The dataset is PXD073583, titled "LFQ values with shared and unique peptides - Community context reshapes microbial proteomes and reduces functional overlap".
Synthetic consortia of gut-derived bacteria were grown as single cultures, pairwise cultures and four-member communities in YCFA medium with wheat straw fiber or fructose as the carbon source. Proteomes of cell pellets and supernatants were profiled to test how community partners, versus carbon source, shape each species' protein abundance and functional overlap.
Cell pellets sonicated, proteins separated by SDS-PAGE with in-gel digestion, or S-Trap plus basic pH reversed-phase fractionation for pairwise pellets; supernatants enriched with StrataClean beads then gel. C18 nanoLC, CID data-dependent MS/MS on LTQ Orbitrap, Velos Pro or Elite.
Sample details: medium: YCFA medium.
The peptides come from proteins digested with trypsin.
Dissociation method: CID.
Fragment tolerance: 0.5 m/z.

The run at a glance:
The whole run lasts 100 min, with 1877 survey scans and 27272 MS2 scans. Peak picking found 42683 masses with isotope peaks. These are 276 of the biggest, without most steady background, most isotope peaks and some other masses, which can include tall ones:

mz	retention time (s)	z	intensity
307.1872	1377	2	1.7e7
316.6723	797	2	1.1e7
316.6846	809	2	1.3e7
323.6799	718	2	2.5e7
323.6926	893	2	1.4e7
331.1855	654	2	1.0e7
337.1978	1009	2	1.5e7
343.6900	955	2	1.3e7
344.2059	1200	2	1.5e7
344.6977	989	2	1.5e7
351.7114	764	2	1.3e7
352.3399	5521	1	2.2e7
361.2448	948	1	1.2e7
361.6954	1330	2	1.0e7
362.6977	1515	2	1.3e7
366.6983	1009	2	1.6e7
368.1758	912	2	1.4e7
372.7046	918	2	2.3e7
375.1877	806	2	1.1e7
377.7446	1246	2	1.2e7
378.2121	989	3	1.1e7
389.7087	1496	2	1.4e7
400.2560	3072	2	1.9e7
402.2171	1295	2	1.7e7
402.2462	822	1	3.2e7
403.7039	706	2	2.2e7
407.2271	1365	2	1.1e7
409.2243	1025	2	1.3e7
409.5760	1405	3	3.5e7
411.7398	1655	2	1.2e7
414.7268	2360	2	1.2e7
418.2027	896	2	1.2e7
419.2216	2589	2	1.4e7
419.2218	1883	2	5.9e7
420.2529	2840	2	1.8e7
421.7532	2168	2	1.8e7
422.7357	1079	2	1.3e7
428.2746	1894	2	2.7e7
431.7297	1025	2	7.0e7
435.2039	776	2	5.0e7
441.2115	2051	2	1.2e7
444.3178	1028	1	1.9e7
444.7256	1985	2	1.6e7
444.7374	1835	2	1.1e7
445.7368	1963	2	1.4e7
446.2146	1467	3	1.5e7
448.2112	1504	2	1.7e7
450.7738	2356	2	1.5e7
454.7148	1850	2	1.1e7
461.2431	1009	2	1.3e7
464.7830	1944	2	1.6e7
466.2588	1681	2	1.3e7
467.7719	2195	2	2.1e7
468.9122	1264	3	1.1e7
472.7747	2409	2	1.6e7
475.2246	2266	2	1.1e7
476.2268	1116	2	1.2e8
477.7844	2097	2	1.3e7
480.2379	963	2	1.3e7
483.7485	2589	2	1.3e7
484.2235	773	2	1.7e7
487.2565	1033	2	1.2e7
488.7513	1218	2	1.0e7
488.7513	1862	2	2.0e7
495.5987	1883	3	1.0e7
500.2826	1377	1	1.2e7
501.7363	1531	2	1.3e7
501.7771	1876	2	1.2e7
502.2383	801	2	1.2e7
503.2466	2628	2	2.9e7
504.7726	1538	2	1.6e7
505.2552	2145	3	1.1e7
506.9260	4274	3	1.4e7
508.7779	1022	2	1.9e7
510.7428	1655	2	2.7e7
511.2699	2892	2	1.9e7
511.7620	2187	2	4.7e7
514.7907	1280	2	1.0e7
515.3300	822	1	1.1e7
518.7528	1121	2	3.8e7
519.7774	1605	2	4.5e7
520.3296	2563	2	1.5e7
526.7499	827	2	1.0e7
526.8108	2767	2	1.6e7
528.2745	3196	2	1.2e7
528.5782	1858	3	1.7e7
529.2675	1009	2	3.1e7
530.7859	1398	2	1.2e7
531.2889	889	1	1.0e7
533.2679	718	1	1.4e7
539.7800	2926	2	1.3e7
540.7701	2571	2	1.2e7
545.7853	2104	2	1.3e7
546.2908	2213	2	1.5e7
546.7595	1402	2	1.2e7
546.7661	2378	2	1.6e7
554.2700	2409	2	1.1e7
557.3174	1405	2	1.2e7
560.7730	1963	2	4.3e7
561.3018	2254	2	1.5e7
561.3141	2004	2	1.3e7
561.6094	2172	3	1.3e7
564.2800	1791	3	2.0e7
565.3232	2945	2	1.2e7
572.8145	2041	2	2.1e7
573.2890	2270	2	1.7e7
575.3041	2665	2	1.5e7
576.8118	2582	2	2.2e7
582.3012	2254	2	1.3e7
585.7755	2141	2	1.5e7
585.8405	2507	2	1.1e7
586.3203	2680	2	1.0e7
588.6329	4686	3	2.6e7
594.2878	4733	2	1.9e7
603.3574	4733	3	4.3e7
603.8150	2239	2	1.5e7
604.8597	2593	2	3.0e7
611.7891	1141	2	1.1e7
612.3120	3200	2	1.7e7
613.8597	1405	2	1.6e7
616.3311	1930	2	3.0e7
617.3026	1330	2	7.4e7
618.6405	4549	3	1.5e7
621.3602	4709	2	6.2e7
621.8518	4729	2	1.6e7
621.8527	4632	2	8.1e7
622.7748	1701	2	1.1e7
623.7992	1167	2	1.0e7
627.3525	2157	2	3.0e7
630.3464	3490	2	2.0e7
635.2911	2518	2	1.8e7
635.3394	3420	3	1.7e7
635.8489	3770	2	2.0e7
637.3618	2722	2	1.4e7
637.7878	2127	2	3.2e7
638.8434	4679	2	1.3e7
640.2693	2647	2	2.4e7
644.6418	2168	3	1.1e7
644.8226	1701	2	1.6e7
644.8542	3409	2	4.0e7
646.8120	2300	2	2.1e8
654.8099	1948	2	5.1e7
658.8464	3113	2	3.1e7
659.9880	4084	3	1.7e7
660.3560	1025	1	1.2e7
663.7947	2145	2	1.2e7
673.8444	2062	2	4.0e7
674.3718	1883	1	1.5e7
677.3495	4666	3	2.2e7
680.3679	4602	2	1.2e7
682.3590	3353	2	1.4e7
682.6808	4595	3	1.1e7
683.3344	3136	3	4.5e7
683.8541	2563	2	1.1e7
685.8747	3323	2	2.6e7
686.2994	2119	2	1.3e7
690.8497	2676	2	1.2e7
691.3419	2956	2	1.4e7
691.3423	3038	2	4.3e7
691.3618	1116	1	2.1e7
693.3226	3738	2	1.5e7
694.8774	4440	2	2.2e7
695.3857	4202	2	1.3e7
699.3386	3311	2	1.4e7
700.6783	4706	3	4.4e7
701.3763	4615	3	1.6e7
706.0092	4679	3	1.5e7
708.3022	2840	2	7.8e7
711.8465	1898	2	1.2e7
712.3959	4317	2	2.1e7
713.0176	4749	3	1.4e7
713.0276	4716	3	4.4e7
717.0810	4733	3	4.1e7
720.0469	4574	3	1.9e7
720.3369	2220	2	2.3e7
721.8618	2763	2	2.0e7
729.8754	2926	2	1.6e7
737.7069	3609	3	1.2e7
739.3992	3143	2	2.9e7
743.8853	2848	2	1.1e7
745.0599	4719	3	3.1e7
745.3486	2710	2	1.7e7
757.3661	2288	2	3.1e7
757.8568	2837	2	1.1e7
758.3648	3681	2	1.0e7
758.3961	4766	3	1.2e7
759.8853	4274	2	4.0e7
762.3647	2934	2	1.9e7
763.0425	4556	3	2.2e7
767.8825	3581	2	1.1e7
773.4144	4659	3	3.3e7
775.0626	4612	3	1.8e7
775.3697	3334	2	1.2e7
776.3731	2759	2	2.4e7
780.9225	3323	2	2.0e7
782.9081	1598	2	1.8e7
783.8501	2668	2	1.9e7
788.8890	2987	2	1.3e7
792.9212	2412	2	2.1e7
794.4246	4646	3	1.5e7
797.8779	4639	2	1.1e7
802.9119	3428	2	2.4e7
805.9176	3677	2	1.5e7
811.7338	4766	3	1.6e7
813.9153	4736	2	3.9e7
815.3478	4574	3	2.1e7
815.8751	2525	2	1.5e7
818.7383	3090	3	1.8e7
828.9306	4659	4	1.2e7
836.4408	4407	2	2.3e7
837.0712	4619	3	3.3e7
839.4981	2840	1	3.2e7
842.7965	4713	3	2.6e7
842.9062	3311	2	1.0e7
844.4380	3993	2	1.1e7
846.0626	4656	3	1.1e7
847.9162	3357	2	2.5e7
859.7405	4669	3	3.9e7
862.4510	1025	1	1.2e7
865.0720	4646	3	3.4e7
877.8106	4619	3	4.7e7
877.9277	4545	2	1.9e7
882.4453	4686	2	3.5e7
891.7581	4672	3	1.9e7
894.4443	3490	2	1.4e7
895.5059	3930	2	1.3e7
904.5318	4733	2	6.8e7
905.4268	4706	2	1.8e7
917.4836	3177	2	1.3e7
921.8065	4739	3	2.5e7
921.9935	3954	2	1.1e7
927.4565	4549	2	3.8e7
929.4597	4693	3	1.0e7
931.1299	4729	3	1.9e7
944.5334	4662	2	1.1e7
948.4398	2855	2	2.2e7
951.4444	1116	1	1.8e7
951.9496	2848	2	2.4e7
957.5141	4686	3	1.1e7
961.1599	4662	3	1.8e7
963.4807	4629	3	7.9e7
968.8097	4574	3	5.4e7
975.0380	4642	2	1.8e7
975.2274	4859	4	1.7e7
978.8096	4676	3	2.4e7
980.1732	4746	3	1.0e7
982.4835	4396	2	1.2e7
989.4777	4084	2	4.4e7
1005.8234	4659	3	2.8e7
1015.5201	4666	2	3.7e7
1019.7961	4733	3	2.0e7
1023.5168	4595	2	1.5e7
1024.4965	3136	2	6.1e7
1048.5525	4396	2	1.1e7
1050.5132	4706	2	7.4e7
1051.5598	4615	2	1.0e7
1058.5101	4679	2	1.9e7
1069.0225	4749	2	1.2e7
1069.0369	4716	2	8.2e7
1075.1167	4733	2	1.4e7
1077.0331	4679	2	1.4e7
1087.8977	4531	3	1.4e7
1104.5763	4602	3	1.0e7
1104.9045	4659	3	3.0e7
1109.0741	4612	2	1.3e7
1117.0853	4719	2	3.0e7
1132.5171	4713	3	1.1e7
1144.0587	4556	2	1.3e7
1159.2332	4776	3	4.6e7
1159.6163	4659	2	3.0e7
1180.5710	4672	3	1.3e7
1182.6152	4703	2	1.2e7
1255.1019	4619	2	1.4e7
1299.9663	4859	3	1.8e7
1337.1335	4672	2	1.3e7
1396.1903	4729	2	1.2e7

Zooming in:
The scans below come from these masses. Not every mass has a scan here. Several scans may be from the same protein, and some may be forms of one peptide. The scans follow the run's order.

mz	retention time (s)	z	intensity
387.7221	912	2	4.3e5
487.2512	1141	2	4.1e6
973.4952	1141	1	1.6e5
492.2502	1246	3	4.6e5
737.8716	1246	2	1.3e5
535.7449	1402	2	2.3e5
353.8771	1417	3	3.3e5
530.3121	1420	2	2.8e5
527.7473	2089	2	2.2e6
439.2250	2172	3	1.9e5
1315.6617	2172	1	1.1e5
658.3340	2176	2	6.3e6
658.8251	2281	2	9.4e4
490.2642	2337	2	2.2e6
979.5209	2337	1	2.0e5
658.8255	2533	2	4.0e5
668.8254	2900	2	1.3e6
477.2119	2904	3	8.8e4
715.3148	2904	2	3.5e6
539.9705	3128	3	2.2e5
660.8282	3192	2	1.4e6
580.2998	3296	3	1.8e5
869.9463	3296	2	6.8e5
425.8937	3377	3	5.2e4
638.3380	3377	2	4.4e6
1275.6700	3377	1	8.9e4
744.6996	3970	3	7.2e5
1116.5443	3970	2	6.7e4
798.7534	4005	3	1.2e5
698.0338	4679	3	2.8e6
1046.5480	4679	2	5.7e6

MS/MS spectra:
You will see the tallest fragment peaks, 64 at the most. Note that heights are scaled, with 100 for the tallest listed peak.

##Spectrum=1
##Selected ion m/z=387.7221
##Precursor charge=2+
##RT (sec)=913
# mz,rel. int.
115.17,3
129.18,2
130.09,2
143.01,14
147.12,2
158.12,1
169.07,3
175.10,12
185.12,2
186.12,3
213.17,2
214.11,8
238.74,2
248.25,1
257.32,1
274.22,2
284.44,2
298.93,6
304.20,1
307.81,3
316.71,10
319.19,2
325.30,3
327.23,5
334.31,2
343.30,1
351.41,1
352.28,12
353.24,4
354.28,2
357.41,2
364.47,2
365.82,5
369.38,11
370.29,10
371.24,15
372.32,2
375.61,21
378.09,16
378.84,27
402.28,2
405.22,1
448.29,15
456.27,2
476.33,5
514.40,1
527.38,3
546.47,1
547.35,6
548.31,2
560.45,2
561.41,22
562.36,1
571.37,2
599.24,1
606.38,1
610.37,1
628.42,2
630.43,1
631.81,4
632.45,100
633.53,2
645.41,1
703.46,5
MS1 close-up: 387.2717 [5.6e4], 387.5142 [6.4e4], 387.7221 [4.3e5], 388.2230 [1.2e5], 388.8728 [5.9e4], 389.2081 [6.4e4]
Assignments: 147.12 (y1+) | 319.19 (y3+) | 448.29 (y4+) | 561.41 (y5+) | 632.45 (y6+) | 316.71 (y6++) | 703.46 (y7+) | 352.28 (y7++) | 143.01 (b2+) | 214.11 (b3+) | 327.23 (b4+) | 456.27 (b5+) | 527.38 (b6+) | 129.18 (y1-H2O+) | 115.17 (a2+) | 186.12 (a3+) | 378.84 (precursor-H2O++) | 562.36 (y5+ isotope) | 633.53 (y6+ isotope)
Best match: AAALEATK
Estimated probability: 99%

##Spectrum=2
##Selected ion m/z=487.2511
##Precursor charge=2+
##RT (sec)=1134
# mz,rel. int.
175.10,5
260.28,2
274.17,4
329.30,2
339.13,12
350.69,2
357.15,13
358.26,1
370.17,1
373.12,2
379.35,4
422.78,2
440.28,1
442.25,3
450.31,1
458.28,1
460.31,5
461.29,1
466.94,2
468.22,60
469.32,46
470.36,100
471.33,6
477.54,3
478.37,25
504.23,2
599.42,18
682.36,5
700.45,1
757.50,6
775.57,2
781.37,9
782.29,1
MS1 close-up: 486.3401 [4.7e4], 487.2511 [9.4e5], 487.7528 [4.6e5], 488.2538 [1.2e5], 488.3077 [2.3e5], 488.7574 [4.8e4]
Assignments: 175.10 (y1+) | 470.36 (y4+) | 599.42 (y5+) | 757.50 (y7+) | 379.35 (y7++) | 422.78 (y8++) | 504.23 (b5+) | 357.15 (b4-H2O+) | 781.37 (b8-H2O+) | 478.37 (precursor-H2O++) | 358.26 (b4-H2O+ isotope) | 471.33 (y4+ isotope) | 782.29 (b8-H2O+ isotope)
Best match: ESGTEPVVR
Estimated probability: 99%

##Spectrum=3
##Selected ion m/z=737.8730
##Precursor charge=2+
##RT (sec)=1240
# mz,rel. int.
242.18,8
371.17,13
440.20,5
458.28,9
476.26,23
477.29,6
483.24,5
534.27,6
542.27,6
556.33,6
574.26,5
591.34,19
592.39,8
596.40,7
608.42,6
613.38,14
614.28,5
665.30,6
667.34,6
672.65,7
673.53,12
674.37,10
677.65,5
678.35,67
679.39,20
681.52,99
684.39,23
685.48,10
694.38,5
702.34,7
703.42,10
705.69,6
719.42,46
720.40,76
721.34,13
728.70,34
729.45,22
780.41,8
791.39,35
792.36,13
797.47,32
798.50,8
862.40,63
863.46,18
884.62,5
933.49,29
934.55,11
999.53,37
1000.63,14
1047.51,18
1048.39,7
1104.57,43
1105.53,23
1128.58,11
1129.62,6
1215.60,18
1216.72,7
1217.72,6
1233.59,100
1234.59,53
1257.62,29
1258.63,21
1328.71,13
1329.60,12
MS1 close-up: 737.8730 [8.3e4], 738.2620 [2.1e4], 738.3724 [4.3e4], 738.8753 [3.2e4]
Assignments: 476.26 (y4+) | 591.34 (y5+) | 678.35 (y6+) | 791.39 (y7+) | 862.40 (y8+) | 933.49 (y9+) | 1047.51 (y10+) | 1104.57 (y11+) | 1233.59 (y12+) | 681.52 (y13++) | 242.18 (b2+) | 371.17 (b3+) | 542.27 (b5+) | 613.38 (b6+) | 684.39 (b7+) | 797.47 (b8+) | 884.62 (b9+) | 999.53 (b10+) | 1128.58 (b11+) | 1257.62 (b12+) | 1328.71 (b13+) | 574.26 (y5-NH3+) | 1215.60 (y12-H2O+) | 608.42 (y12-H2O++) | 596.40 (b6-NH3+) | 667.34 (b7-NH3+) | 780.41 (b8-NH3+) | 458.28 (y4-H2O+ or y9-H2O++) | 728.70 (precursor-H2O++) | 477.29 (y4+ isotope) | 592.39 (y5+ isotope) | 614.28 (b6+ isotope) | 679.39 (y6+ isotope) | 685.48 (b7+ isotope) | 792.36 (y7+ isotope) | 798.50 (b8+ isotope) | 863.46 (y8+ isotope) | 934.55 (y9+ isotope) | 1000.63 (b10+ isotope) | 1048.39 (y10+ isotope) | 1105.53 (y11+ isotope) | 1129.62 (b11+ isotope) | 1216.72 (y12-H2O+ isotope) | 1234.59 (y12+ isotope) | 1258.63 (b12+ isotope) | 1329.60 (b13+ isotope)
Best match: IKEGNAAISDEEAK
Estimated probability: 99%

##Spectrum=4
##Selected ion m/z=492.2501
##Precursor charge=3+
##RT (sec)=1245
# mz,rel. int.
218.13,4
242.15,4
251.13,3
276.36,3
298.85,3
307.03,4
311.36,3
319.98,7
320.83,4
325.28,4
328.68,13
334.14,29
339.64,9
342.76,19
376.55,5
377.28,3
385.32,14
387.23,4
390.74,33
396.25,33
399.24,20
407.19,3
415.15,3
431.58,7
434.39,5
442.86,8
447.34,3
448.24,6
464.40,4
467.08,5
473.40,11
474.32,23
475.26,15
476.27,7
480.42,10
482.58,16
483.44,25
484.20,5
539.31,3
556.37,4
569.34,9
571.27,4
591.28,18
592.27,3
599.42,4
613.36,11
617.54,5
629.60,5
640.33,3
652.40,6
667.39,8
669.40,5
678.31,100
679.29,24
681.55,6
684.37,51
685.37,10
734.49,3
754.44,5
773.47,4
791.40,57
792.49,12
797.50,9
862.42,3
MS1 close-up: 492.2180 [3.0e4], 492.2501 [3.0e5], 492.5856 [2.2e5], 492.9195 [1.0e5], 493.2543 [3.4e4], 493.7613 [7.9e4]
The same neutral mass as scan 3, in a different charge state and at about the same time. Shared peaks include scan 3's b2+, b6+, b7+, b8+, y5+, y6+, y7+ and y8+.
Assignments: 218.13 (y2+) | 591.28 (y5+) | 678.31 (y6+) | 339.64 (y6++) | 791.40 (y7+) | 396.25 (y7++) | 862.42 (y8+) | 242.15 (b2+) | 613.36 (b6+) | 684.37 (b7+) | 342.76 (b7++) | 797.50 (b8+) | 399.24 (b8++) | 442.86 (b9++) | 592.27 (y5+ isotope) | 679.29 (y6+ isotope) | 685.37 (b7+ isotope) | 792.49 (y7+ isotope)
Best match: IKEGNAAISDEEAK
Estimated probability: 99%

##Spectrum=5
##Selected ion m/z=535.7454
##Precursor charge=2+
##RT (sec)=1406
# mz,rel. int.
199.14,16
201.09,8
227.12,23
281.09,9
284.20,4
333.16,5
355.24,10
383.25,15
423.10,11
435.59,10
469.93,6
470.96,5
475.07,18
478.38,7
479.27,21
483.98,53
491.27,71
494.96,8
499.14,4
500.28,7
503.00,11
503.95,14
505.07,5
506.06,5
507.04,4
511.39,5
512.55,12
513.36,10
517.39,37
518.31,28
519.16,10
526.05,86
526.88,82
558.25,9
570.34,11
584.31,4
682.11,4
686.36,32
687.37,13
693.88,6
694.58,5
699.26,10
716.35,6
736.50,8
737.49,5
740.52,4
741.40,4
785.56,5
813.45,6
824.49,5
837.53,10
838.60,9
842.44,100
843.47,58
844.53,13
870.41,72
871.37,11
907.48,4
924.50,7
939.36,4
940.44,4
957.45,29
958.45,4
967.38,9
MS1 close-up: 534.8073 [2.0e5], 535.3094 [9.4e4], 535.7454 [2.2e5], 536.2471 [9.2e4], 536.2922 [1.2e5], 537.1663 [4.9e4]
Assignments: 423.10 (y3+) | 570.34 (y4+) | 699.26 (y5+) | 813.45 (y6+) | 870.41 (y7+) | 957.45 (y8+) | 479.27 (y8++) | 201.09 (b2+) | 924.50 (b8+) | 939.36 (y8-H2O+) | 355.24 (b4-NH3+) | 907.48 (b8-NH3+) | 871.37 (y7+ isotope) | 958.45 (y8+ isotope)
Best match: LSGNEM[Oxidation]FEK
Estimated probability: 99%

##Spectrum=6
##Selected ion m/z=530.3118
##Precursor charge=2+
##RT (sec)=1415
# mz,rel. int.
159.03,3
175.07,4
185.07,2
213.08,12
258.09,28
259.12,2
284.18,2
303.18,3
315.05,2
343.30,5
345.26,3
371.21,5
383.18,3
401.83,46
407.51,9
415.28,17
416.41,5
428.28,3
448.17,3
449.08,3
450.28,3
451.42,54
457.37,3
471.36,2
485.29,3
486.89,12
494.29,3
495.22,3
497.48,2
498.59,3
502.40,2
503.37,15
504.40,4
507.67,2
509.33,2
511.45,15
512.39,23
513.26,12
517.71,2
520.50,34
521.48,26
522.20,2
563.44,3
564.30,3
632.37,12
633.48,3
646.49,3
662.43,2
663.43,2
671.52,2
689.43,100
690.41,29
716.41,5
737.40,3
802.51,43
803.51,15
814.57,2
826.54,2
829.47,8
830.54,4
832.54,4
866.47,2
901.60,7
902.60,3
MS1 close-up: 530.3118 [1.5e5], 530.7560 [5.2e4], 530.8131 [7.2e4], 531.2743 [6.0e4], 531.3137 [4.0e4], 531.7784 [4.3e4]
Assignments: 175.07 (y1+) | 303.18 (y2+) | 503.37 (y4+) | 632.37 (y5+) | 689.43 (y6+) | 345.26 (y6++) | 802.51 (y7+) | 401.83 (y7++) | 901.60 (y8+) | 451.42 (y8++) | 486.89 (y9++) | 159.03 (b2+) | 258.09 (b3+) | 371.21 (b4+) | 428.28 (b5+) | 485.29 (y4-H2O+) | 343.30 (a4+) | 504.40 (y4+ isotope) | 633.48 (y5+ isotope) | 690.41 (y6+ isotope) | 803.51 (y7+ isotope) | 902.60 (y8+ isotope)
Best match: SAVIGESLKR
Estimated probability: 99%

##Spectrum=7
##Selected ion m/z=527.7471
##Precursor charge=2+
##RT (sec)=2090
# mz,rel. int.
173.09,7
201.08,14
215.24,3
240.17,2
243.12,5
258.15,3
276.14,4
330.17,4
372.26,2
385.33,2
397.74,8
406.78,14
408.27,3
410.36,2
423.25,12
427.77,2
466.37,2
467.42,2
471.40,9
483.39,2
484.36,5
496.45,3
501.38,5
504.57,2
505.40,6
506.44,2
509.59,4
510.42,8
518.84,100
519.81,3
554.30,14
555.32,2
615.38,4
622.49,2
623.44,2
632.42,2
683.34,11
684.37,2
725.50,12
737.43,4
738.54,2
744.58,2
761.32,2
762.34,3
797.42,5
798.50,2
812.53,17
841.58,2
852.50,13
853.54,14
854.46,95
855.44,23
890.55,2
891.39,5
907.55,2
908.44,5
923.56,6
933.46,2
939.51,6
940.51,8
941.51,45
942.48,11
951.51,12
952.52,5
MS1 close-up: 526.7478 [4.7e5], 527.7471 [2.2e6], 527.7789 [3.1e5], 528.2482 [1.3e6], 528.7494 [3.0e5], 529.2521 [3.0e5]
Compared with scan 5, this peptide measures about 16.00 Da lighter. The peaks in common include that scan's b2+ and y3+. Shifted by that mass: that scan's b8+ to 908.44, y4+ to 554.30, y5+ to 683.34, y6+ to 797.42, y7+ to 854.46.
Assignments: 276.14 (y2+) | 423.25 (y3+) | 554.30 (y4+) | 683.34 (y5+) | 797.42 (y6+) | 854.46 (y7+) | 427.77 (y7++) | 941.51 (y8+) | 471.40 (y8++) | 201.08 (b2+) | 372.26 (b4+) | 501.38 (b5+) | 632.42 (b6+) | 908.44 (b8+) | 240.17 (b3-H2O+) | 615.38 (b6-NH3+) | 761.32 (b7-H2O+) | 762.34 (b7-NH3+) | 890.55 (b8-H2O+) | 891.39 (b8-NH3+) | 173.09 (a2+) | 518.84 (precursor-H2O++) | 555.32 (y4+ isotope) | 684.37 (y5+ isotope) | 798.50 (y6+ isotope) | 855.44 (y7+ isotope) | 942.48 (y8+ isotope)
Best match: LSGNEMFEK
Estimated probability: 99%

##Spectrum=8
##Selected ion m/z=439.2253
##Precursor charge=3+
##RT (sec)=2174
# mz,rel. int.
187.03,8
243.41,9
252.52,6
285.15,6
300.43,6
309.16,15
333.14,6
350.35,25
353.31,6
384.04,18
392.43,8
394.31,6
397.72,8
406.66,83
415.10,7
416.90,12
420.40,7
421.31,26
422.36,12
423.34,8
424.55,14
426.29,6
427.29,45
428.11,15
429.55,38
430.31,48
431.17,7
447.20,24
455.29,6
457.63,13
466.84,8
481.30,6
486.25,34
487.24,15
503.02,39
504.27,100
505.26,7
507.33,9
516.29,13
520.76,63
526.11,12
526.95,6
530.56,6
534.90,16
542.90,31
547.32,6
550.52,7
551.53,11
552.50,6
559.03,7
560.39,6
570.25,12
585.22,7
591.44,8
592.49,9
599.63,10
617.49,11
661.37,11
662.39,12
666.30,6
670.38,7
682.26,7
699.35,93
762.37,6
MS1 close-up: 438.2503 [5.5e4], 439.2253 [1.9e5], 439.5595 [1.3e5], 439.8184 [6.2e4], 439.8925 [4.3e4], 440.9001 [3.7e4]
Assignments: 333.14 (y3+) | 447.20 (y4+) | 504.27 (y5+) | 617.49 (y6+) | 309.16 (y6++) | 466.84 (y9++) | 516.29 (y10++) | 285.15 (b3+) | 384.04 (b4+) | 455.29 (b5+) | 570.25 (b6+) | 699.35 (b7+) | 350.35 (b7++) | 406.66 (b8++) | 542.90 (b11++) | 397.72 (b8-H2O++) | 505.26 (y5+ isotope)
Best match: VNAVADELGNTGR
Estimated probability: 99%

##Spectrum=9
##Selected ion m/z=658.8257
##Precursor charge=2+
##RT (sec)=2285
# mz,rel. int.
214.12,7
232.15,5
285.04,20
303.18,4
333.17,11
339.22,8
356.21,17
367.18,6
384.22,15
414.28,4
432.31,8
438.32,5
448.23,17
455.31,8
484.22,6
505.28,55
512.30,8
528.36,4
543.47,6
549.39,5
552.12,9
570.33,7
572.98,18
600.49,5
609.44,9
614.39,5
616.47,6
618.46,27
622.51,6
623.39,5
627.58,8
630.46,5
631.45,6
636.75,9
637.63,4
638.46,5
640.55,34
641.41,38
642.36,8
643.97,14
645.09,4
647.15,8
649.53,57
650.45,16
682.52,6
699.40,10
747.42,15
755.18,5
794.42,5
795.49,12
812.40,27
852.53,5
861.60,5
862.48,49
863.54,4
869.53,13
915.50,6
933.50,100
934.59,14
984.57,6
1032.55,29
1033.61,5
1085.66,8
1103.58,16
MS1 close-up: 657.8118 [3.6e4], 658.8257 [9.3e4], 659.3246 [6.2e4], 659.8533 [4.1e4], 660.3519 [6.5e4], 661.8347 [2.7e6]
Against scan 8, the neutral mass is about 0.98 Da heavier. Shared peaks include that scan's b4+, b5+, b6+, b7+ and y3+.
Assignments: 232.15 (y2+) | 333.17 (y3+) | 448.23 (y4+) | 505.28 (y5+) | 618.46 (y6+) | 747.42 (y7+) | 862.48 (y8+) | 933.50 (y9+) | 1032.55 (y10+) | 1103.58 (y11+) | 609.44 (y12++) | 214.12 (b2+) | 384.22 (b4+) | 455.31 (b5+) | 570.33 (b6+) | 699.40 (b7+) | 812.40 (b8+) | 869.53 (b9+) | 984.57 (b10+) | 915.50 (y9-H2O+) | 367.18 (b4-NH3+) | 438.32 (b5-NH3+) | 794.42 (b8-H2O+) | 795.49 (b8-NH3+) | 852.53 (b9-NH3+) | 356.21 (a4+) | 649.53 (precursor-H2O++) | 863.54 (y8+ isotope) | 934.59 (y9+ isotope) | 1033.61 (y10+ isotope)
Best match: VNAVADELGN[Deamidated]TGR
Estimated probability: 99%

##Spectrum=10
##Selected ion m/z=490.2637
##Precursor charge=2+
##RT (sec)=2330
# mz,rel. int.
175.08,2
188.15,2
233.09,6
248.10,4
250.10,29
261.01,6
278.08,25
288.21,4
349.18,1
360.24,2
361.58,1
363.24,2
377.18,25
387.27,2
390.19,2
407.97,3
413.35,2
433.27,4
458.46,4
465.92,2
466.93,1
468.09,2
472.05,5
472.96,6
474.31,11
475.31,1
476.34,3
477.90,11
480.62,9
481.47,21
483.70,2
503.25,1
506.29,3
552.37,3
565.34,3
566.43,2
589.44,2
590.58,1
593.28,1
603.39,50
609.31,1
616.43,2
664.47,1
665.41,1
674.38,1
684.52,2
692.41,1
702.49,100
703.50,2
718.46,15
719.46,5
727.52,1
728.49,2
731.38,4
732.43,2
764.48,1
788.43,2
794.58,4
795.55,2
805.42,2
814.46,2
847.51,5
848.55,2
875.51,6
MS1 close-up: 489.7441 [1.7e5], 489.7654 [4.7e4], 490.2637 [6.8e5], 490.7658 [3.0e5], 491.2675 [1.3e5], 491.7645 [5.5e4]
Assignments: 288.21 (y2+) | 387.27 (y3+) | 474.31 (y4+) | 603.39 (y5+) | 702.49 (y6+) | 433.27 (y7++) | 278.08 (b2+) | 377.18 (b3+) | 506.29 (b4+) | 847.51 (y7-H2O+) | 261.01 (b2-NH3+) | 360.24 (b3-NH3+) | 250.10 (a2+) | 565.34 (a5+) | 481.47 (precursor-H2O++) | 475.31 (y4+ isotope) | 703.50 (y6+ isotope)
Best match: NYVESVIR
Estimated probability: 99%

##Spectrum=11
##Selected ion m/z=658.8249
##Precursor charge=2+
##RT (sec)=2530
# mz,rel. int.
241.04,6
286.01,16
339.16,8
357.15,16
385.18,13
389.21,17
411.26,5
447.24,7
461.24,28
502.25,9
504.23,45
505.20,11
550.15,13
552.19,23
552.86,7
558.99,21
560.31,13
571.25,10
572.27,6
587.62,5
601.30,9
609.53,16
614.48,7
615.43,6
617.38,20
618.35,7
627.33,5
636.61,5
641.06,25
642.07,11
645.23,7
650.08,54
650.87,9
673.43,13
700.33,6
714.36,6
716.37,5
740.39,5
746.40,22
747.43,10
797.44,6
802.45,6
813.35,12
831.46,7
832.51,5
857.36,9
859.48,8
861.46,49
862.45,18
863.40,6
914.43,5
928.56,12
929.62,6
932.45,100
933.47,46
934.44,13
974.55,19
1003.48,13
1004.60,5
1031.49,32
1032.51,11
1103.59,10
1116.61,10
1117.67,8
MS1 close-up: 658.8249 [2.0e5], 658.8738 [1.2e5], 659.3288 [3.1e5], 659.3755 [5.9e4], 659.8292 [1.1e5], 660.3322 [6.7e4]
Compared with scan 8, this peptide measures about 0.98 Da heavier. Recurring here: that scan's y4+, y5+ and y6+.
Assignments: 447.24 (y4+) | 504.23 (y5+) | 617.38 (y6+) | 746.40 (y7+) | 861.46 (y8+) | 932.45 (y9+) | 1031.49 (y10+) | 609.53 (y12++) | 286.01 (b3+) | 385.18 (b4+) | 571.25 (b6+) | 700.33 (b7+) | 813.35 (b8+) | 914.43 (y9-H2O+) | 357.15 (a4+) | 650.08 (precursor-H2O++) | 505.20 (y5+ isotope) | 618.35 (y6+ isotope) | 747.43 (y7+ isotope) | 862.45 (y8+ isotope) | 933.47 (y9+ isotope) | 1032.51 (y10+ isotope)
Best match: VN[Deamidated]AVADELGNTGR
Estimated probability: 80%
Next best: none of these (20%)

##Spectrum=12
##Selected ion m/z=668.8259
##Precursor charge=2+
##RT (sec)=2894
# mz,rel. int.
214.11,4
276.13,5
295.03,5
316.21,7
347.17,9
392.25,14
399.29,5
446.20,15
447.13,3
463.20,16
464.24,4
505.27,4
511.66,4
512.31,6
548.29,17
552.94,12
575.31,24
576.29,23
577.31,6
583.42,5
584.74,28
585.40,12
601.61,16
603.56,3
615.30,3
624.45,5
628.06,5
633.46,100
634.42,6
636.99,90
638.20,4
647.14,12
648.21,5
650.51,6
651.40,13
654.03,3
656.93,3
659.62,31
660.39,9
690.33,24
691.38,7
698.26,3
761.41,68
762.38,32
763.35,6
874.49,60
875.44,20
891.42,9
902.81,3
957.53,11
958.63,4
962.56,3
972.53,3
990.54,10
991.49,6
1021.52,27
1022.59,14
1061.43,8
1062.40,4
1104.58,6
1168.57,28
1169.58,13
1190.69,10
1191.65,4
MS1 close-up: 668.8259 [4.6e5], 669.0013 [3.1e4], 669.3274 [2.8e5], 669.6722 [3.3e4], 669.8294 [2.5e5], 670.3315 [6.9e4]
Assignments: 276.13 (y2+) | 347.17 (y3+) | 446.20 (y4+) | 575.31 (y5+) | 690.33 (y6+) | 761.41 (y7+) | 874.49 (y8+) | 1021.52 (y9+) | 1168.57 (y10+) | 584.74 (y10++) | 633.46 (y11++) | 316.21 (b3+) | 463.20 (b4+) | 576.29 (b5+) | 891.42 (b8+) | 990.54 (b9+) | 1061.43 (b10+) | 1190.69 (b11+) | 972.53 (b9-H2O+) | 548.29 (a5+) | 962.56 (a9+) | 659.62 (precursor-H2O++) | 447.13 (y4+ isotope) | 464.24 (b4+ isotope) | 577.31 (b5+ isotope) | 691.38 (y6+ isotope) | 875.44 (y8+ isotope) | 991.49 (b9+ isotope) | 1022.59 (y9+ isotope) | 1062.40 (b10+ isotope) | 1169.58 (y10+ isotope) | 1191.65 (b11+ isotope)
Best match: APFM[Oxidation]IADEVAEK
Estimated probability: 99%

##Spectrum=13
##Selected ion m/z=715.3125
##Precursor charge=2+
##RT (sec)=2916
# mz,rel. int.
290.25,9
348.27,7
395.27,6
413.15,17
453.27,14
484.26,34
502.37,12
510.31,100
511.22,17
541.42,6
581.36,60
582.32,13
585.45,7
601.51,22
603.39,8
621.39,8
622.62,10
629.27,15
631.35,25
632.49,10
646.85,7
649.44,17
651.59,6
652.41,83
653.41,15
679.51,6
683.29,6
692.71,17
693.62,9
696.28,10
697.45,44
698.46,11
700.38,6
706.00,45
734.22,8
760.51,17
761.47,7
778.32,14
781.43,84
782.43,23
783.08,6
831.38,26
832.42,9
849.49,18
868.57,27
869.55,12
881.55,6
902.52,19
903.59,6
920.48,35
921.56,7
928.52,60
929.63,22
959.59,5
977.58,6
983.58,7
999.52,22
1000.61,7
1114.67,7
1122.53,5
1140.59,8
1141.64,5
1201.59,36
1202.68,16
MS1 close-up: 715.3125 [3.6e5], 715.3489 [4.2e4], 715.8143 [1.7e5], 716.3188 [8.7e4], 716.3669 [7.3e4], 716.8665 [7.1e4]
Assignments: 290.25 (y2+) | 453.27 (y3+) | 510.31 (y4+) | 581.36 (y5+) | 652.41 (y6+) | 781.43 (y7+) | 928.52 (y8+) | 999.52 (y9+) | 1114.67 (y10+) | 1201.59 (y11+) | 601.51 (y11++) | 502.37 (b5+) | 649.44 (b6+) | 778.32 (b7+) | 849.49 (b8+) | 920.48 (b9+) | 977.58 (b10+) | 1140.59 (b11+) | 413.15 (b4-H2O+) | 484.26 (b5-H2O+) | 631.35 (b6-H2O+) | 831.38 (b8-H2O+) | 902.52 (b9-H2O+) | 959.59 (b10-H2O+) | 1122.53 (b11-H2O+) | 621.39 (a6+) | 706.00 (precursor-H2O++) | 511.22 (y4+ isotope) | 582.32 (y5+ isotope) | 632.49 (b6-H2O+ isotope) | 653.41 (y6+ isotope) | 782.43 (y7+ isotope) | 832.42 (b8-H2O+ isotope) | 903.59 (b9-H2O+ isotope) | 921.56 (b9+ isotope) | 929.63 (y8+ isotope) | 1000.61 (y9+ isotope) | 1141.64 (b11+ isotope) | 1202.68 (y11+ isotope)
Best match: EVSDAFEAAGYDR
Estimated probability: 99%

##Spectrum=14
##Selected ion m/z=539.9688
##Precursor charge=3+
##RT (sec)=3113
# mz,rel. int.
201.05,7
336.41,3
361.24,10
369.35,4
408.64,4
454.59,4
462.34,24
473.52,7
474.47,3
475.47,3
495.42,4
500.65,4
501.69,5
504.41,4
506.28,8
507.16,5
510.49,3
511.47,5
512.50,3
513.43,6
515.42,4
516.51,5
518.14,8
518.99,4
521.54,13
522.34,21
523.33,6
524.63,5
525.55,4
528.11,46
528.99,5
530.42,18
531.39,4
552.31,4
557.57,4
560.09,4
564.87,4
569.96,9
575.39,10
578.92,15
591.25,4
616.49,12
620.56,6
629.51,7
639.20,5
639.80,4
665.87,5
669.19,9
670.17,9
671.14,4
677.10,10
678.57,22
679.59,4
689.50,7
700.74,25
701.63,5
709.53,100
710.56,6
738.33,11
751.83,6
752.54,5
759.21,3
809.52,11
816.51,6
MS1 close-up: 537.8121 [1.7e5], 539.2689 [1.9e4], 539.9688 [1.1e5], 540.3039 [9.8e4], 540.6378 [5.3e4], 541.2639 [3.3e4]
Assignments: 361.24 (y3+) | 462.34 (y4+) | 575.39 (y5+) | 689.50 (y6+) | 616.49 (y11++) | 709.53 (y13++) | 201.05 (b2+) | 515.42 (b5+) | 669.19 (b7+) | 816.51 (b8+) | 522.34 (b10++) | 578.92 (b11++) | 569.96 (b11-H2O++) | 670.17 (b13-H2O++)
Best match: AESVKPGFLNLTVSR
Estimated probability: 99%

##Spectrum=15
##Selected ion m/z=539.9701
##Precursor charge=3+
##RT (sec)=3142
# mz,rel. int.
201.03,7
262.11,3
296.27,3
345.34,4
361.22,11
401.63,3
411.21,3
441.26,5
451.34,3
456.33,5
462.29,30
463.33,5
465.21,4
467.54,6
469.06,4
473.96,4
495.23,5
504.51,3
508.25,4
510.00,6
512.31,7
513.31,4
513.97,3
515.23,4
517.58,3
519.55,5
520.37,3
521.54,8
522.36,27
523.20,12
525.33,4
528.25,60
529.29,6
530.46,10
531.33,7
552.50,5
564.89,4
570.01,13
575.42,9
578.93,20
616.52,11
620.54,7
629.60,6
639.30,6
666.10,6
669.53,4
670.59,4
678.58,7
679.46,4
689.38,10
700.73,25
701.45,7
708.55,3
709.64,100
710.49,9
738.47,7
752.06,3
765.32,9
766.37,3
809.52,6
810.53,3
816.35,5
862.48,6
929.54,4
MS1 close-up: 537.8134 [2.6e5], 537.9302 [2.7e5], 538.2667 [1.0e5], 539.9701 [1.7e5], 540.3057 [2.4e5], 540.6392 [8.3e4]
The same precursor as scan 14 and at about the same time. Recurring here: scan 14's b10++, b11++, y3+, y4+, y5+, y6+, y11++ and y13++.
Assignments: 262.11 (y2+) | 361.22 (y3+) | 462.29 (y4+) | 575.42 (y5+) | 689.38 (y6+) | 552.50 (y10++) | 616.52 (y11++) | 666.10 (y12++) | 709.64 (y13++) | 201.03 (b2+) | 515.23 (b5+) | 816.35 (b8+) | 929.54 (b9+) | 522.36 (b10++) | 578.93 (b11++) | 570.01 (b11-H2O++) | 463.33 (y4+ isotope)
Best match: AESVKPGFLNLTVSR
Estimated probability: 99%

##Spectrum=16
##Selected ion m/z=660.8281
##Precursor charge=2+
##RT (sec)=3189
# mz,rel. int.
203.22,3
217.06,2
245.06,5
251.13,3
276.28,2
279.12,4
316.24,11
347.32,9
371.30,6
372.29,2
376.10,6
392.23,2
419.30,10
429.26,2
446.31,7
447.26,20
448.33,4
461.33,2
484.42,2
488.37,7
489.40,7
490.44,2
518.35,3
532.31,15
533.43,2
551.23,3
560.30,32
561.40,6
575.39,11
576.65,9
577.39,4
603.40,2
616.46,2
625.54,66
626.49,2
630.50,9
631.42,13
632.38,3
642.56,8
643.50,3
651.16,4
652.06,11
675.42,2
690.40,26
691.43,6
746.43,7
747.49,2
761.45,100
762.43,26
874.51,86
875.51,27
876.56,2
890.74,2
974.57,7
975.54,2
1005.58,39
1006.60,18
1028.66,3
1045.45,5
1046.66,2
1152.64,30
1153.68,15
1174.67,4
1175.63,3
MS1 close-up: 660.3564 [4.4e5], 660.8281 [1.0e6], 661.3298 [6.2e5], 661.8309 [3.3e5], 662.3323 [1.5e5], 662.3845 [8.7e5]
Compared with scan 12, the neutral mass is about 16.00 Da lighter. The peaks in common include scan 12's b3+, y2+, y3+, y4+, y5+, y6+, y7+ and y8+. Shifted by that mass: scan 12's b4+ to 447.26, b5+ to 560.30, b8+ to 875.51, b9+ to 974.57, b10+ to 1045.45.
Assignments: 276.28 (y2+) | 347.32 (y3+) | 446.31 (y4+) | 575.39 (y5+) | 690.40 (y6+) | 761.45 (y7+) | 874.51 (y8+) | 1005.58 (y9+) | 1152.64 (y10+) | 625.54 (y11++) | 316.24 (b3+) | 447.26 (b4+) | 560.30 (b5+) | 631.42 (b6+) | 746.43 (b7+) | 875.51 (b8+) | 974.57 (b9+) | 1045.45 (b10+) | 1174.67 (b11+) | 419.30 (a4+) | 532.31 (a5+) | 652.06 (precursor-H2O++) | 448.33 (b4+ isotope) | 561.40 (b5+ isotope) | 632.38 (b6+ isotope) | 691.43 (y6+ isotope) | 747.49 (b7+ isotope) | 762.43 (y7+ isotope) | 876.56 (b8+ isotope) | 975.54 (b9+ isotope) | 1006.60 (y9+ isotope) | 1153.68 (y10+ isotope) | 1175.63 (b11+ isotope)
Best match: APFMIADEVAEK
Estimated probability: 99%

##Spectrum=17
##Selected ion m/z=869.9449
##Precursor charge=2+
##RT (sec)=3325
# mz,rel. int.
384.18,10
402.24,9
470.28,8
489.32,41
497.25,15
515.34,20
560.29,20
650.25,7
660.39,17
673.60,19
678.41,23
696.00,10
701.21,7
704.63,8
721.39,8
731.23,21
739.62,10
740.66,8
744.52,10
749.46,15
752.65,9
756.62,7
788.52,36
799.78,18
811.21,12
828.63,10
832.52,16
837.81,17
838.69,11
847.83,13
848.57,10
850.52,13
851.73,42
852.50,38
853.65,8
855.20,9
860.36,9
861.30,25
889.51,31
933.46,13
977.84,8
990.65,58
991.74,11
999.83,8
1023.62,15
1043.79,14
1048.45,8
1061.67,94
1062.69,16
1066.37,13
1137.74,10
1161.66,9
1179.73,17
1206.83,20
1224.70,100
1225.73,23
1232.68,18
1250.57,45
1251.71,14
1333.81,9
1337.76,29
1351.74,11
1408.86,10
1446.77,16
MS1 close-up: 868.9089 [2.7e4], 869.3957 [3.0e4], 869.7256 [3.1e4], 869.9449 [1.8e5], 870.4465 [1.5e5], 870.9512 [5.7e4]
Assignments: 489.32 (y4+) | 560.29 (y5+) | 673.60 (y6+) | 788.52 (y7+) | 889.51 (y8+) | 990.65 (y9+) | 1061.67 (y10+) | 1224.70 (y11+) | 1337.76 (y12+) | 1408.86 (y13+) | 402.24 (b5+) | 515.34 (b6+) | 678.41 (b7+) | 749.46 (b8+) | 850.52 (b9+) | 1179.73 (b12+) | 1250.57 (b13+) | 1351.74 (b14+) | 384.18 (b5-H2O+) | 497.25 (b6-H2O+) | 660.39 (b7-H2O+) | 832.52 (b9-H2O+) | 933.46 (b10-H2O+) | 1048.45 (b11-H2O+) | 1161.66 (b12-H2O+) | 1232.68 (b13-H2O+) | 1446.77 (b15-H2O+) | 650.25 (a7+) | 721.39 (a8+) | 861.30 (precursor-H2O++) | 991.74 (y9+ isotope) | 1062.69 (y10+ isotope) | 1225.73 (y11+ isotope) | 1251.71 (b13+ isotope)
Best match: SDGAALYATTDLATIQK
Estimated probability: 99%

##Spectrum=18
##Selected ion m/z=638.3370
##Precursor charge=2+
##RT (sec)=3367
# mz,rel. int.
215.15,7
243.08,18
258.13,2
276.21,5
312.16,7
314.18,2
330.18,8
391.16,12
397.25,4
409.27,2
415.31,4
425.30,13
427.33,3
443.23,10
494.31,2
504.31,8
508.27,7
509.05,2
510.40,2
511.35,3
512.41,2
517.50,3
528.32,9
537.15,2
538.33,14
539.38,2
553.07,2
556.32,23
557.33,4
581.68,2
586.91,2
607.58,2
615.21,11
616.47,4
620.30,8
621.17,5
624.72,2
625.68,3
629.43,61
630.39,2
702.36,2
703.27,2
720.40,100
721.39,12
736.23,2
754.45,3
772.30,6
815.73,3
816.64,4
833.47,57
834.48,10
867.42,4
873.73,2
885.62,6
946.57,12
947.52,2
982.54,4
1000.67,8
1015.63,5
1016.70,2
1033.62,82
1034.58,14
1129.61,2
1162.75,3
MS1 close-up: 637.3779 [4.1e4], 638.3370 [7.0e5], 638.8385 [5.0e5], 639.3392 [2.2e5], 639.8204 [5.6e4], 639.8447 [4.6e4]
Assignments: 276.21 (y2+) | 391.16 (y3+) | 504.31 (y4+) | 720.40 (y6+) | 833.47 (y7+) | 946.57 (y8+) | 1033.62 (y9+) | 517.50 (y9++) | 1162.75 (y10+) | 243.08 (b2+) | 330.18 (b3+) | 443.23 (b4+) | 556.32 (b5+) | 772.30 (b7+) | 885.62 (b8+) | 1000.67 (b9+) | 1129.61 (b10+) | 258.13 (y2-H2O+) | 702.36 (y6-H2O+) | 1015.63 (y9-H2O+) | 312.16 (b3-H2O+) | 425.30 (b4-H2O+) | 538.33 (b5-H2O+) | 754.45 (b7-H2O+) | 982.54 (b9-H2O+) | 215.15 (a2+) | 415.31 (a4+) | 528.32 (a5+) | 629.43 (precursor-H2O++) | 557.33 (b5+ isotope) | 721.39 (y6+ isotope) | 834.48 (y7+ isotope) | 947.52 (y8+ isotope) | 1016.70 (y9-H2O+ isotope) | 1034.58 (y9+ isotope)
Best match: LESLISEIDEK
Estimated probability: 99%

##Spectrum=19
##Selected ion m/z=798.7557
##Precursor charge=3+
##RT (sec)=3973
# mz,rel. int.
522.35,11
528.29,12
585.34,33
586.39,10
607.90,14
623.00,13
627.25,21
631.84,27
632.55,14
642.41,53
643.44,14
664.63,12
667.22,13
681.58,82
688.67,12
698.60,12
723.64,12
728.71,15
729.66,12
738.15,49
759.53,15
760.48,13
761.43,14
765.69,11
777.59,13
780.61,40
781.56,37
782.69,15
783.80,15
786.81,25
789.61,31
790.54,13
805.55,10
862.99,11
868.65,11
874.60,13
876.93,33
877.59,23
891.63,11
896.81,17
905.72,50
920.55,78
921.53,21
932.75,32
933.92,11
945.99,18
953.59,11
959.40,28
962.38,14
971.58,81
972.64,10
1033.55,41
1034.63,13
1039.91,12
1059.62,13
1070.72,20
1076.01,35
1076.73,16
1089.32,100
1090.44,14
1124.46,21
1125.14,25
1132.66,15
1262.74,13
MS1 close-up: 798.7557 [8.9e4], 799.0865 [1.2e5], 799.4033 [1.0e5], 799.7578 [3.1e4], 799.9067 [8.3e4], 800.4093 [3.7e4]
Assignments: 528.29 (y5+) | 585.34 (y6+) | 642.41 (y7+) | 805.55 (y8+) | 920.55 (y9+) | 1033.55 (y10+) | 1132.66 (y11+) | 932.75 (y18++) | 1262.74 (b12+) | 631.84 (b12++) | 681.58 (b13++) | 738.15 (b14++) | 876.93 (b16++) | 905.72 (b17++) | 1039.91 (b20++) | 1089.32 (b21++) | 1124.46 (y22++ or b22++) | 586.39 (y6+ isotope) | 643.44 (y7+ isotope) | 921.53 (y9+ isotope) | 1034.63 (y10+ isotope)
Best match: FGVNLPGHEPTIVLDYGGPNVAK
Estimated probability: 99%

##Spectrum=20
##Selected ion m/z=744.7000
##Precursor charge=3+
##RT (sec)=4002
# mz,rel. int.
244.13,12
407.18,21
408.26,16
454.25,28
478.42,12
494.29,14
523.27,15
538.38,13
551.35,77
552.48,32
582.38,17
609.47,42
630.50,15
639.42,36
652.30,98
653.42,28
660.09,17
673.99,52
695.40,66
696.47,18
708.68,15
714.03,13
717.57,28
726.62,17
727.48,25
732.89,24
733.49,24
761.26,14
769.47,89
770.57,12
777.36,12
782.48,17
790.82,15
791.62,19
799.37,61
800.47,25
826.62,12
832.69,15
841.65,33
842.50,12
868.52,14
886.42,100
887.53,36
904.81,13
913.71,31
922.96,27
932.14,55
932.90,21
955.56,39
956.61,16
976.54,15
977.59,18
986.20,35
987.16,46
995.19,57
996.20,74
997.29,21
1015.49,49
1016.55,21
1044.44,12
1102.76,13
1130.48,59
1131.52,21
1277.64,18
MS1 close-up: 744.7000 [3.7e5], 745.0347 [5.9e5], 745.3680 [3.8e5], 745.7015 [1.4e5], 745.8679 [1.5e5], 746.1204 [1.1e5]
Assignments: 244.13 (y2+) | 407.18 (y3+) | 494.29 (y4+) | 551.35 (y5+) | 652.30 (y6+) | 799.37 (y7+) | 886.42 (y8+) | 1015.49 (y9+) | 1130.48 (y10+) | 1277.64 (y11+) | 639.42 (y11++) | 769.47 (y13++) | 932.14 (y16++) | 996.20 (y17++) | 582.38 (b5+) | 695.40 (b6+) | 955.56 (b8+) | 478.42 (b8++) | 609.47 (b10++) | 673.99 (b11++) | 717.57 (b12++) | 790.82 (b13++) | 841.65 (b14++) | 913.71 (b16++) | 995.19 (b17++) | 922.96 (y16-H2O++) | 552.48 (y5+ isotope) | 653.42 (y6+ isotope) | 696.47 (b6+ isotope) | 800.47 (y7+ isotope) | 887.53 (y8+ isotope) | 956.61 (b8+ isotope) | 1016.55 (y9+ isotope) | 1131.52 (y10+ isotope)
Best match: LQKPDLPYFDESFTGSYPK
Estimated probability: 99%

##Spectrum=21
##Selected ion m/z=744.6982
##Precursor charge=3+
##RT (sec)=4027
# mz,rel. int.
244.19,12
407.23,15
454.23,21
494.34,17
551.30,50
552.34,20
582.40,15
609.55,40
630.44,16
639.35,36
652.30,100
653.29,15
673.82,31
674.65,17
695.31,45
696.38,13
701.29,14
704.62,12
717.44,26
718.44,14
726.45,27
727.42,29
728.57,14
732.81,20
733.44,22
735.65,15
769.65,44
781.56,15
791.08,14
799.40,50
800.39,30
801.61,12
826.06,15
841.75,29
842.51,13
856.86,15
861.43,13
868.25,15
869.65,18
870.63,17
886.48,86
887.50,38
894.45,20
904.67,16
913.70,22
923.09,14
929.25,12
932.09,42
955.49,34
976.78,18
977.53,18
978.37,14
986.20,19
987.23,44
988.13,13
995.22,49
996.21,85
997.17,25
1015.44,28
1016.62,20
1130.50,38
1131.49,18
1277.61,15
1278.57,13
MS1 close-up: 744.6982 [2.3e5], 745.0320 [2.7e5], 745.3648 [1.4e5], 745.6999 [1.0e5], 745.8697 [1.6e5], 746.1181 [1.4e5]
Same precursor as scan 20 and at about the same time. Recurring here: that scan's y8+, y9+, y10+, y11+, y11++, y13++, y16++ and y17++.
Assignments: 244.19 (y2+) | 407.23 (y3+) | 494.34 (y4+) | 551.30 (y5+) | 652.30 (y6+) | 799.40 (y7+) | 886.48 (y8+) | 1015.44 (y9+) | 1130.50 (y10+) | 1277.61 (y11+) | 639.35 (y11++) | 769.65 (y13++) | 826.06 (y14++) | 932.09 (y16++) | 996.21 (y17++) | 582.40 (b5+) | 695.31 (b6+) | 955.49 (b8+) | 609.55 (b10++) | 673.82 (b11++) | 717.44 (b12++) | 791.08 (b13++) | 913.70 (b16++) | 995.22 (b17++) | 630.44 (y11-H2O++) | 923.09 (y16-H2O++) | 552.34 (y5+ isotope) | 653.29 (y6+ isotope) | 696.38 (b6+ isotope) | 800.39 (y7+ isotope) | 887.50 (y8+ isotope) | 1016.62 (y9+ isotope) | 1131.49 (y10+ isotope) | 1278.57 (y11+ isotope)
Best match: LQKPDLPYFDESFTGSYPK
Estimated probability: 99%

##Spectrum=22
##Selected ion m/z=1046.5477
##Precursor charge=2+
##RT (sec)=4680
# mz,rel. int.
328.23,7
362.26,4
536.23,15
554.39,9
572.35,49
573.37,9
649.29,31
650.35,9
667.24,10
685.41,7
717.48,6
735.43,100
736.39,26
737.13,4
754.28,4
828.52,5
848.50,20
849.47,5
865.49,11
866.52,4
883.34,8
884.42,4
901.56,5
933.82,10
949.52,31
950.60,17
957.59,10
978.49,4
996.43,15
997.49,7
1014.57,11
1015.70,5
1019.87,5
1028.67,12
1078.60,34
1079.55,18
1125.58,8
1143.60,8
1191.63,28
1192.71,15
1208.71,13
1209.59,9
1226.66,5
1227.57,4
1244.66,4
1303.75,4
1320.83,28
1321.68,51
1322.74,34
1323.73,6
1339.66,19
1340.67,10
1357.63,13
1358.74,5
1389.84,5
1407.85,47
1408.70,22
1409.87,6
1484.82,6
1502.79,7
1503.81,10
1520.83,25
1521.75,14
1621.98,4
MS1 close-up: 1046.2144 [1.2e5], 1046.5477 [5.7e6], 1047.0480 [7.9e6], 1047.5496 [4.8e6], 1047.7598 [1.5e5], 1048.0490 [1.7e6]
Assignments: 362.26 (y4+) | 572.35 (y6+) | 735.43 (y7+) | 848.50 (y8+) | 949.52 (y9+) | 1078.60 (y10+) | 1191.63 (y11+) | 1320.83 (y12+) | 1407.85 (y13+) | 1520.83 (y14+) | 1621.98 (y15+) | 933.82 (y17++) | 685.41 (b6+) | 901.56 (b8+) | 1014.57 (b9+) | 1143.60 (b10+) | 1244.66 (b11+) | 1357.63 (b12+) | 717.48 (y7-H2O+) | 1303.75 (y12-NH3+) | 1389.84 (y13-H2O+) | 1503.81 (y14-NH3+) | 667.24 (b6-H2O+) | 754.28 (b7-H2O+) | 883.34 (b8-H2O+) | 996.43 (b9-H2O+) | 1125.58 (b10-H2O+) | 1226.66 (b11-H2O+) | 1339.66 (b12-H2O+) | 554.39 (y6-H2O+ or b5-H2O+) | 573.37 (y6+ isotope) | 736.39 (y7+ isotope) | 849.47 (y8+ isotope) | 950.60 (y9+ isotope) | 997.49 (b9-H2O+ isotope) | 1015.70 (b9+ isotope) | 1079.55 (y10+ isotope) | 1192.71 (y11+ isotope) | 1227.57 (b11-H2O+ isotope) | 1340.67 (b12-H2O+ isotope) | 1358.74 (b12+ isotope) | 1408.70 (y13+ isotope) | 1521.75 (y14+ isotope)
Best match: EPPFTLSELETIYPLASGK
Estimated probability: 99%

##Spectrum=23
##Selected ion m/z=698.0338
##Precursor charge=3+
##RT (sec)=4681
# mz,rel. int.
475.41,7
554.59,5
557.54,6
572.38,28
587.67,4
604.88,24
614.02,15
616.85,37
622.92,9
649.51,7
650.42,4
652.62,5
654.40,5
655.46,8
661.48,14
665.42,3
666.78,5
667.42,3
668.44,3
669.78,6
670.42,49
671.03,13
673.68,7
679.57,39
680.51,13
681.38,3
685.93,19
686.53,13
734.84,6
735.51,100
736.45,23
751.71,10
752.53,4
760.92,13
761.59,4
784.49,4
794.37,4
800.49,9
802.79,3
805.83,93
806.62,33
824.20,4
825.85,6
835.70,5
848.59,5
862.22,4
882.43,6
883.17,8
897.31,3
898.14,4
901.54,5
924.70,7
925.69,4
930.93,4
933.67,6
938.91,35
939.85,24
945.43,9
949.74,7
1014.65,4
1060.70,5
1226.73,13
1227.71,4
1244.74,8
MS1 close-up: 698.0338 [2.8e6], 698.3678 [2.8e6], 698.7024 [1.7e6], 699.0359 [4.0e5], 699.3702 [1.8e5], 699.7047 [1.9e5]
Same neutral mass as scan 22, in a different charge state and at about the same time. Shared peaks include that scan's b9+, b11+, y7+, y8+, y9+ and y17++.
Assignments: 735.51 (y7+) | 848.59 (y8+) | 949.74 (y9+) | 933.67 (y17++) | 1014.65 (b9+) | 1244.74 (b11+) | 622.92 (b11++) | 679.57 (b12++) | 945.43 (b17++) | 667.42 (b6-H2O+) | 1226.73 (b11-H2O+) | 614.02 (b11-H2O++) | 670.42 (b12-H2O++) | 800.49 (b14-H2O++) | 572.38 (y6+ or b5+) | 760.92 (b13++ or y14++) | 736.45 (y7+ isotope) | 1227.71 (b11-H2O+ isotope)
Best match: EPPFTLSELETIYPLASGK
Estimated probability: 90%

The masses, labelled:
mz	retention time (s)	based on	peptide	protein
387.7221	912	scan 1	AAALEATK	argS
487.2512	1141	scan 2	ESGTEPVVR	glmM
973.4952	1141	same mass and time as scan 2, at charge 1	ESGTEPVVR	glmM
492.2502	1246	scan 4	IKEGNAAISDEEAK	argS
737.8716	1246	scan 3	IKEGNAAISDEEAK	argS
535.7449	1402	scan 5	LSGNEM[Oxidation]FEK	argS
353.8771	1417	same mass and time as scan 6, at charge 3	SAVIGESLKR	argS
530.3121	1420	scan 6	SAVIGESLKR	argS
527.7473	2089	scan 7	LSGNEMFEK	argS
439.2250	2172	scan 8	VNAVADELGNTGR	glmM
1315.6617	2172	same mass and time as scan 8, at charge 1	VNAVADELGNTGR	glmM
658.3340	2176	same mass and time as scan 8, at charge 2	VNAVADELGNTGR	glmM
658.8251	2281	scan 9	VNAVADELGN[Deamidated]TGR	glmM
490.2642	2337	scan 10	NYVESVIR	glmM
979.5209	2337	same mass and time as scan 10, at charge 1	NYVESVIR	glmM
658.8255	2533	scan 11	VN[Deamidated]AVADELGNTGR (uncertain)	glmM, if the peptide is right
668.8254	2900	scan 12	APFM[Oxidation]IADEVAEK	argS
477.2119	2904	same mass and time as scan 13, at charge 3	EVSDAFEAAGYDR	argS
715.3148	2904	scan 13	EVSDAFEAAGYDR	argS
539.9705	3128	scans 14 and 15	AESVKPGFLNLTVSR	argS
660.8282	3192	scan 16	APFMIADEVAEK	argS
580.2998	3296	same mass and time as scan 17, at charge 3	SDGAALYATTDLATIQK	argS
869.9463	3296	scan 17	SDGAALYATTDLATIQK	argS
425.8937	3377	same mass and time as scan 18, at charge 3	LESLISEIDEK	argS
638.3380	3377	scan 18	LESLISEIDEK	argS
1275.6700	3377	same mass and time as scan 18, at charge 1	LESLISEIDEK	argS
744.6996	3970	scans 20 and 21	LQKPDLPYFDESFTGSYPK	argS
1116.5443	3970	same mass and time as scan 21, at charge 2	LQKPDLPYFDESFTGSYPK	argS
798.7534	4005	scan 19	FGVNLPGHEPTIVLDYGGPNVAK	argS
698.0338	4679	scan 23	EPPFTLSELETIYPLASGK	argS
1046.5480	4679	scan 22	EPPFTLSELETIYPLASGK	argS

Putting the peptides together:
- Scans 1, 3, 4, 5, 6, 7, 12, 13, 14, 15, 16, 17, 18, 19, 20, 21, 22 and 23: 12 peptides of Arginine--tRNA ligase (argS, A0A1M5ZLJ9, Butyrivibrio fibrisolvens). These scans cover residues 11-23, 54-89, 105-127, 136-145, 176-213, 222-229, 318-334, 401-411 and 416-429 of its 590 residues.
- Scans 2, 8, 9 and 10: 3 peptides of Phosphoglucosamine mutase (glmM, A0A1M6FJV8, Butyrivibrio fibrisolvens). These scans cover residues 407-419, 424-432 and 445-452 of its 462 residues. Scan 11 may belong here too.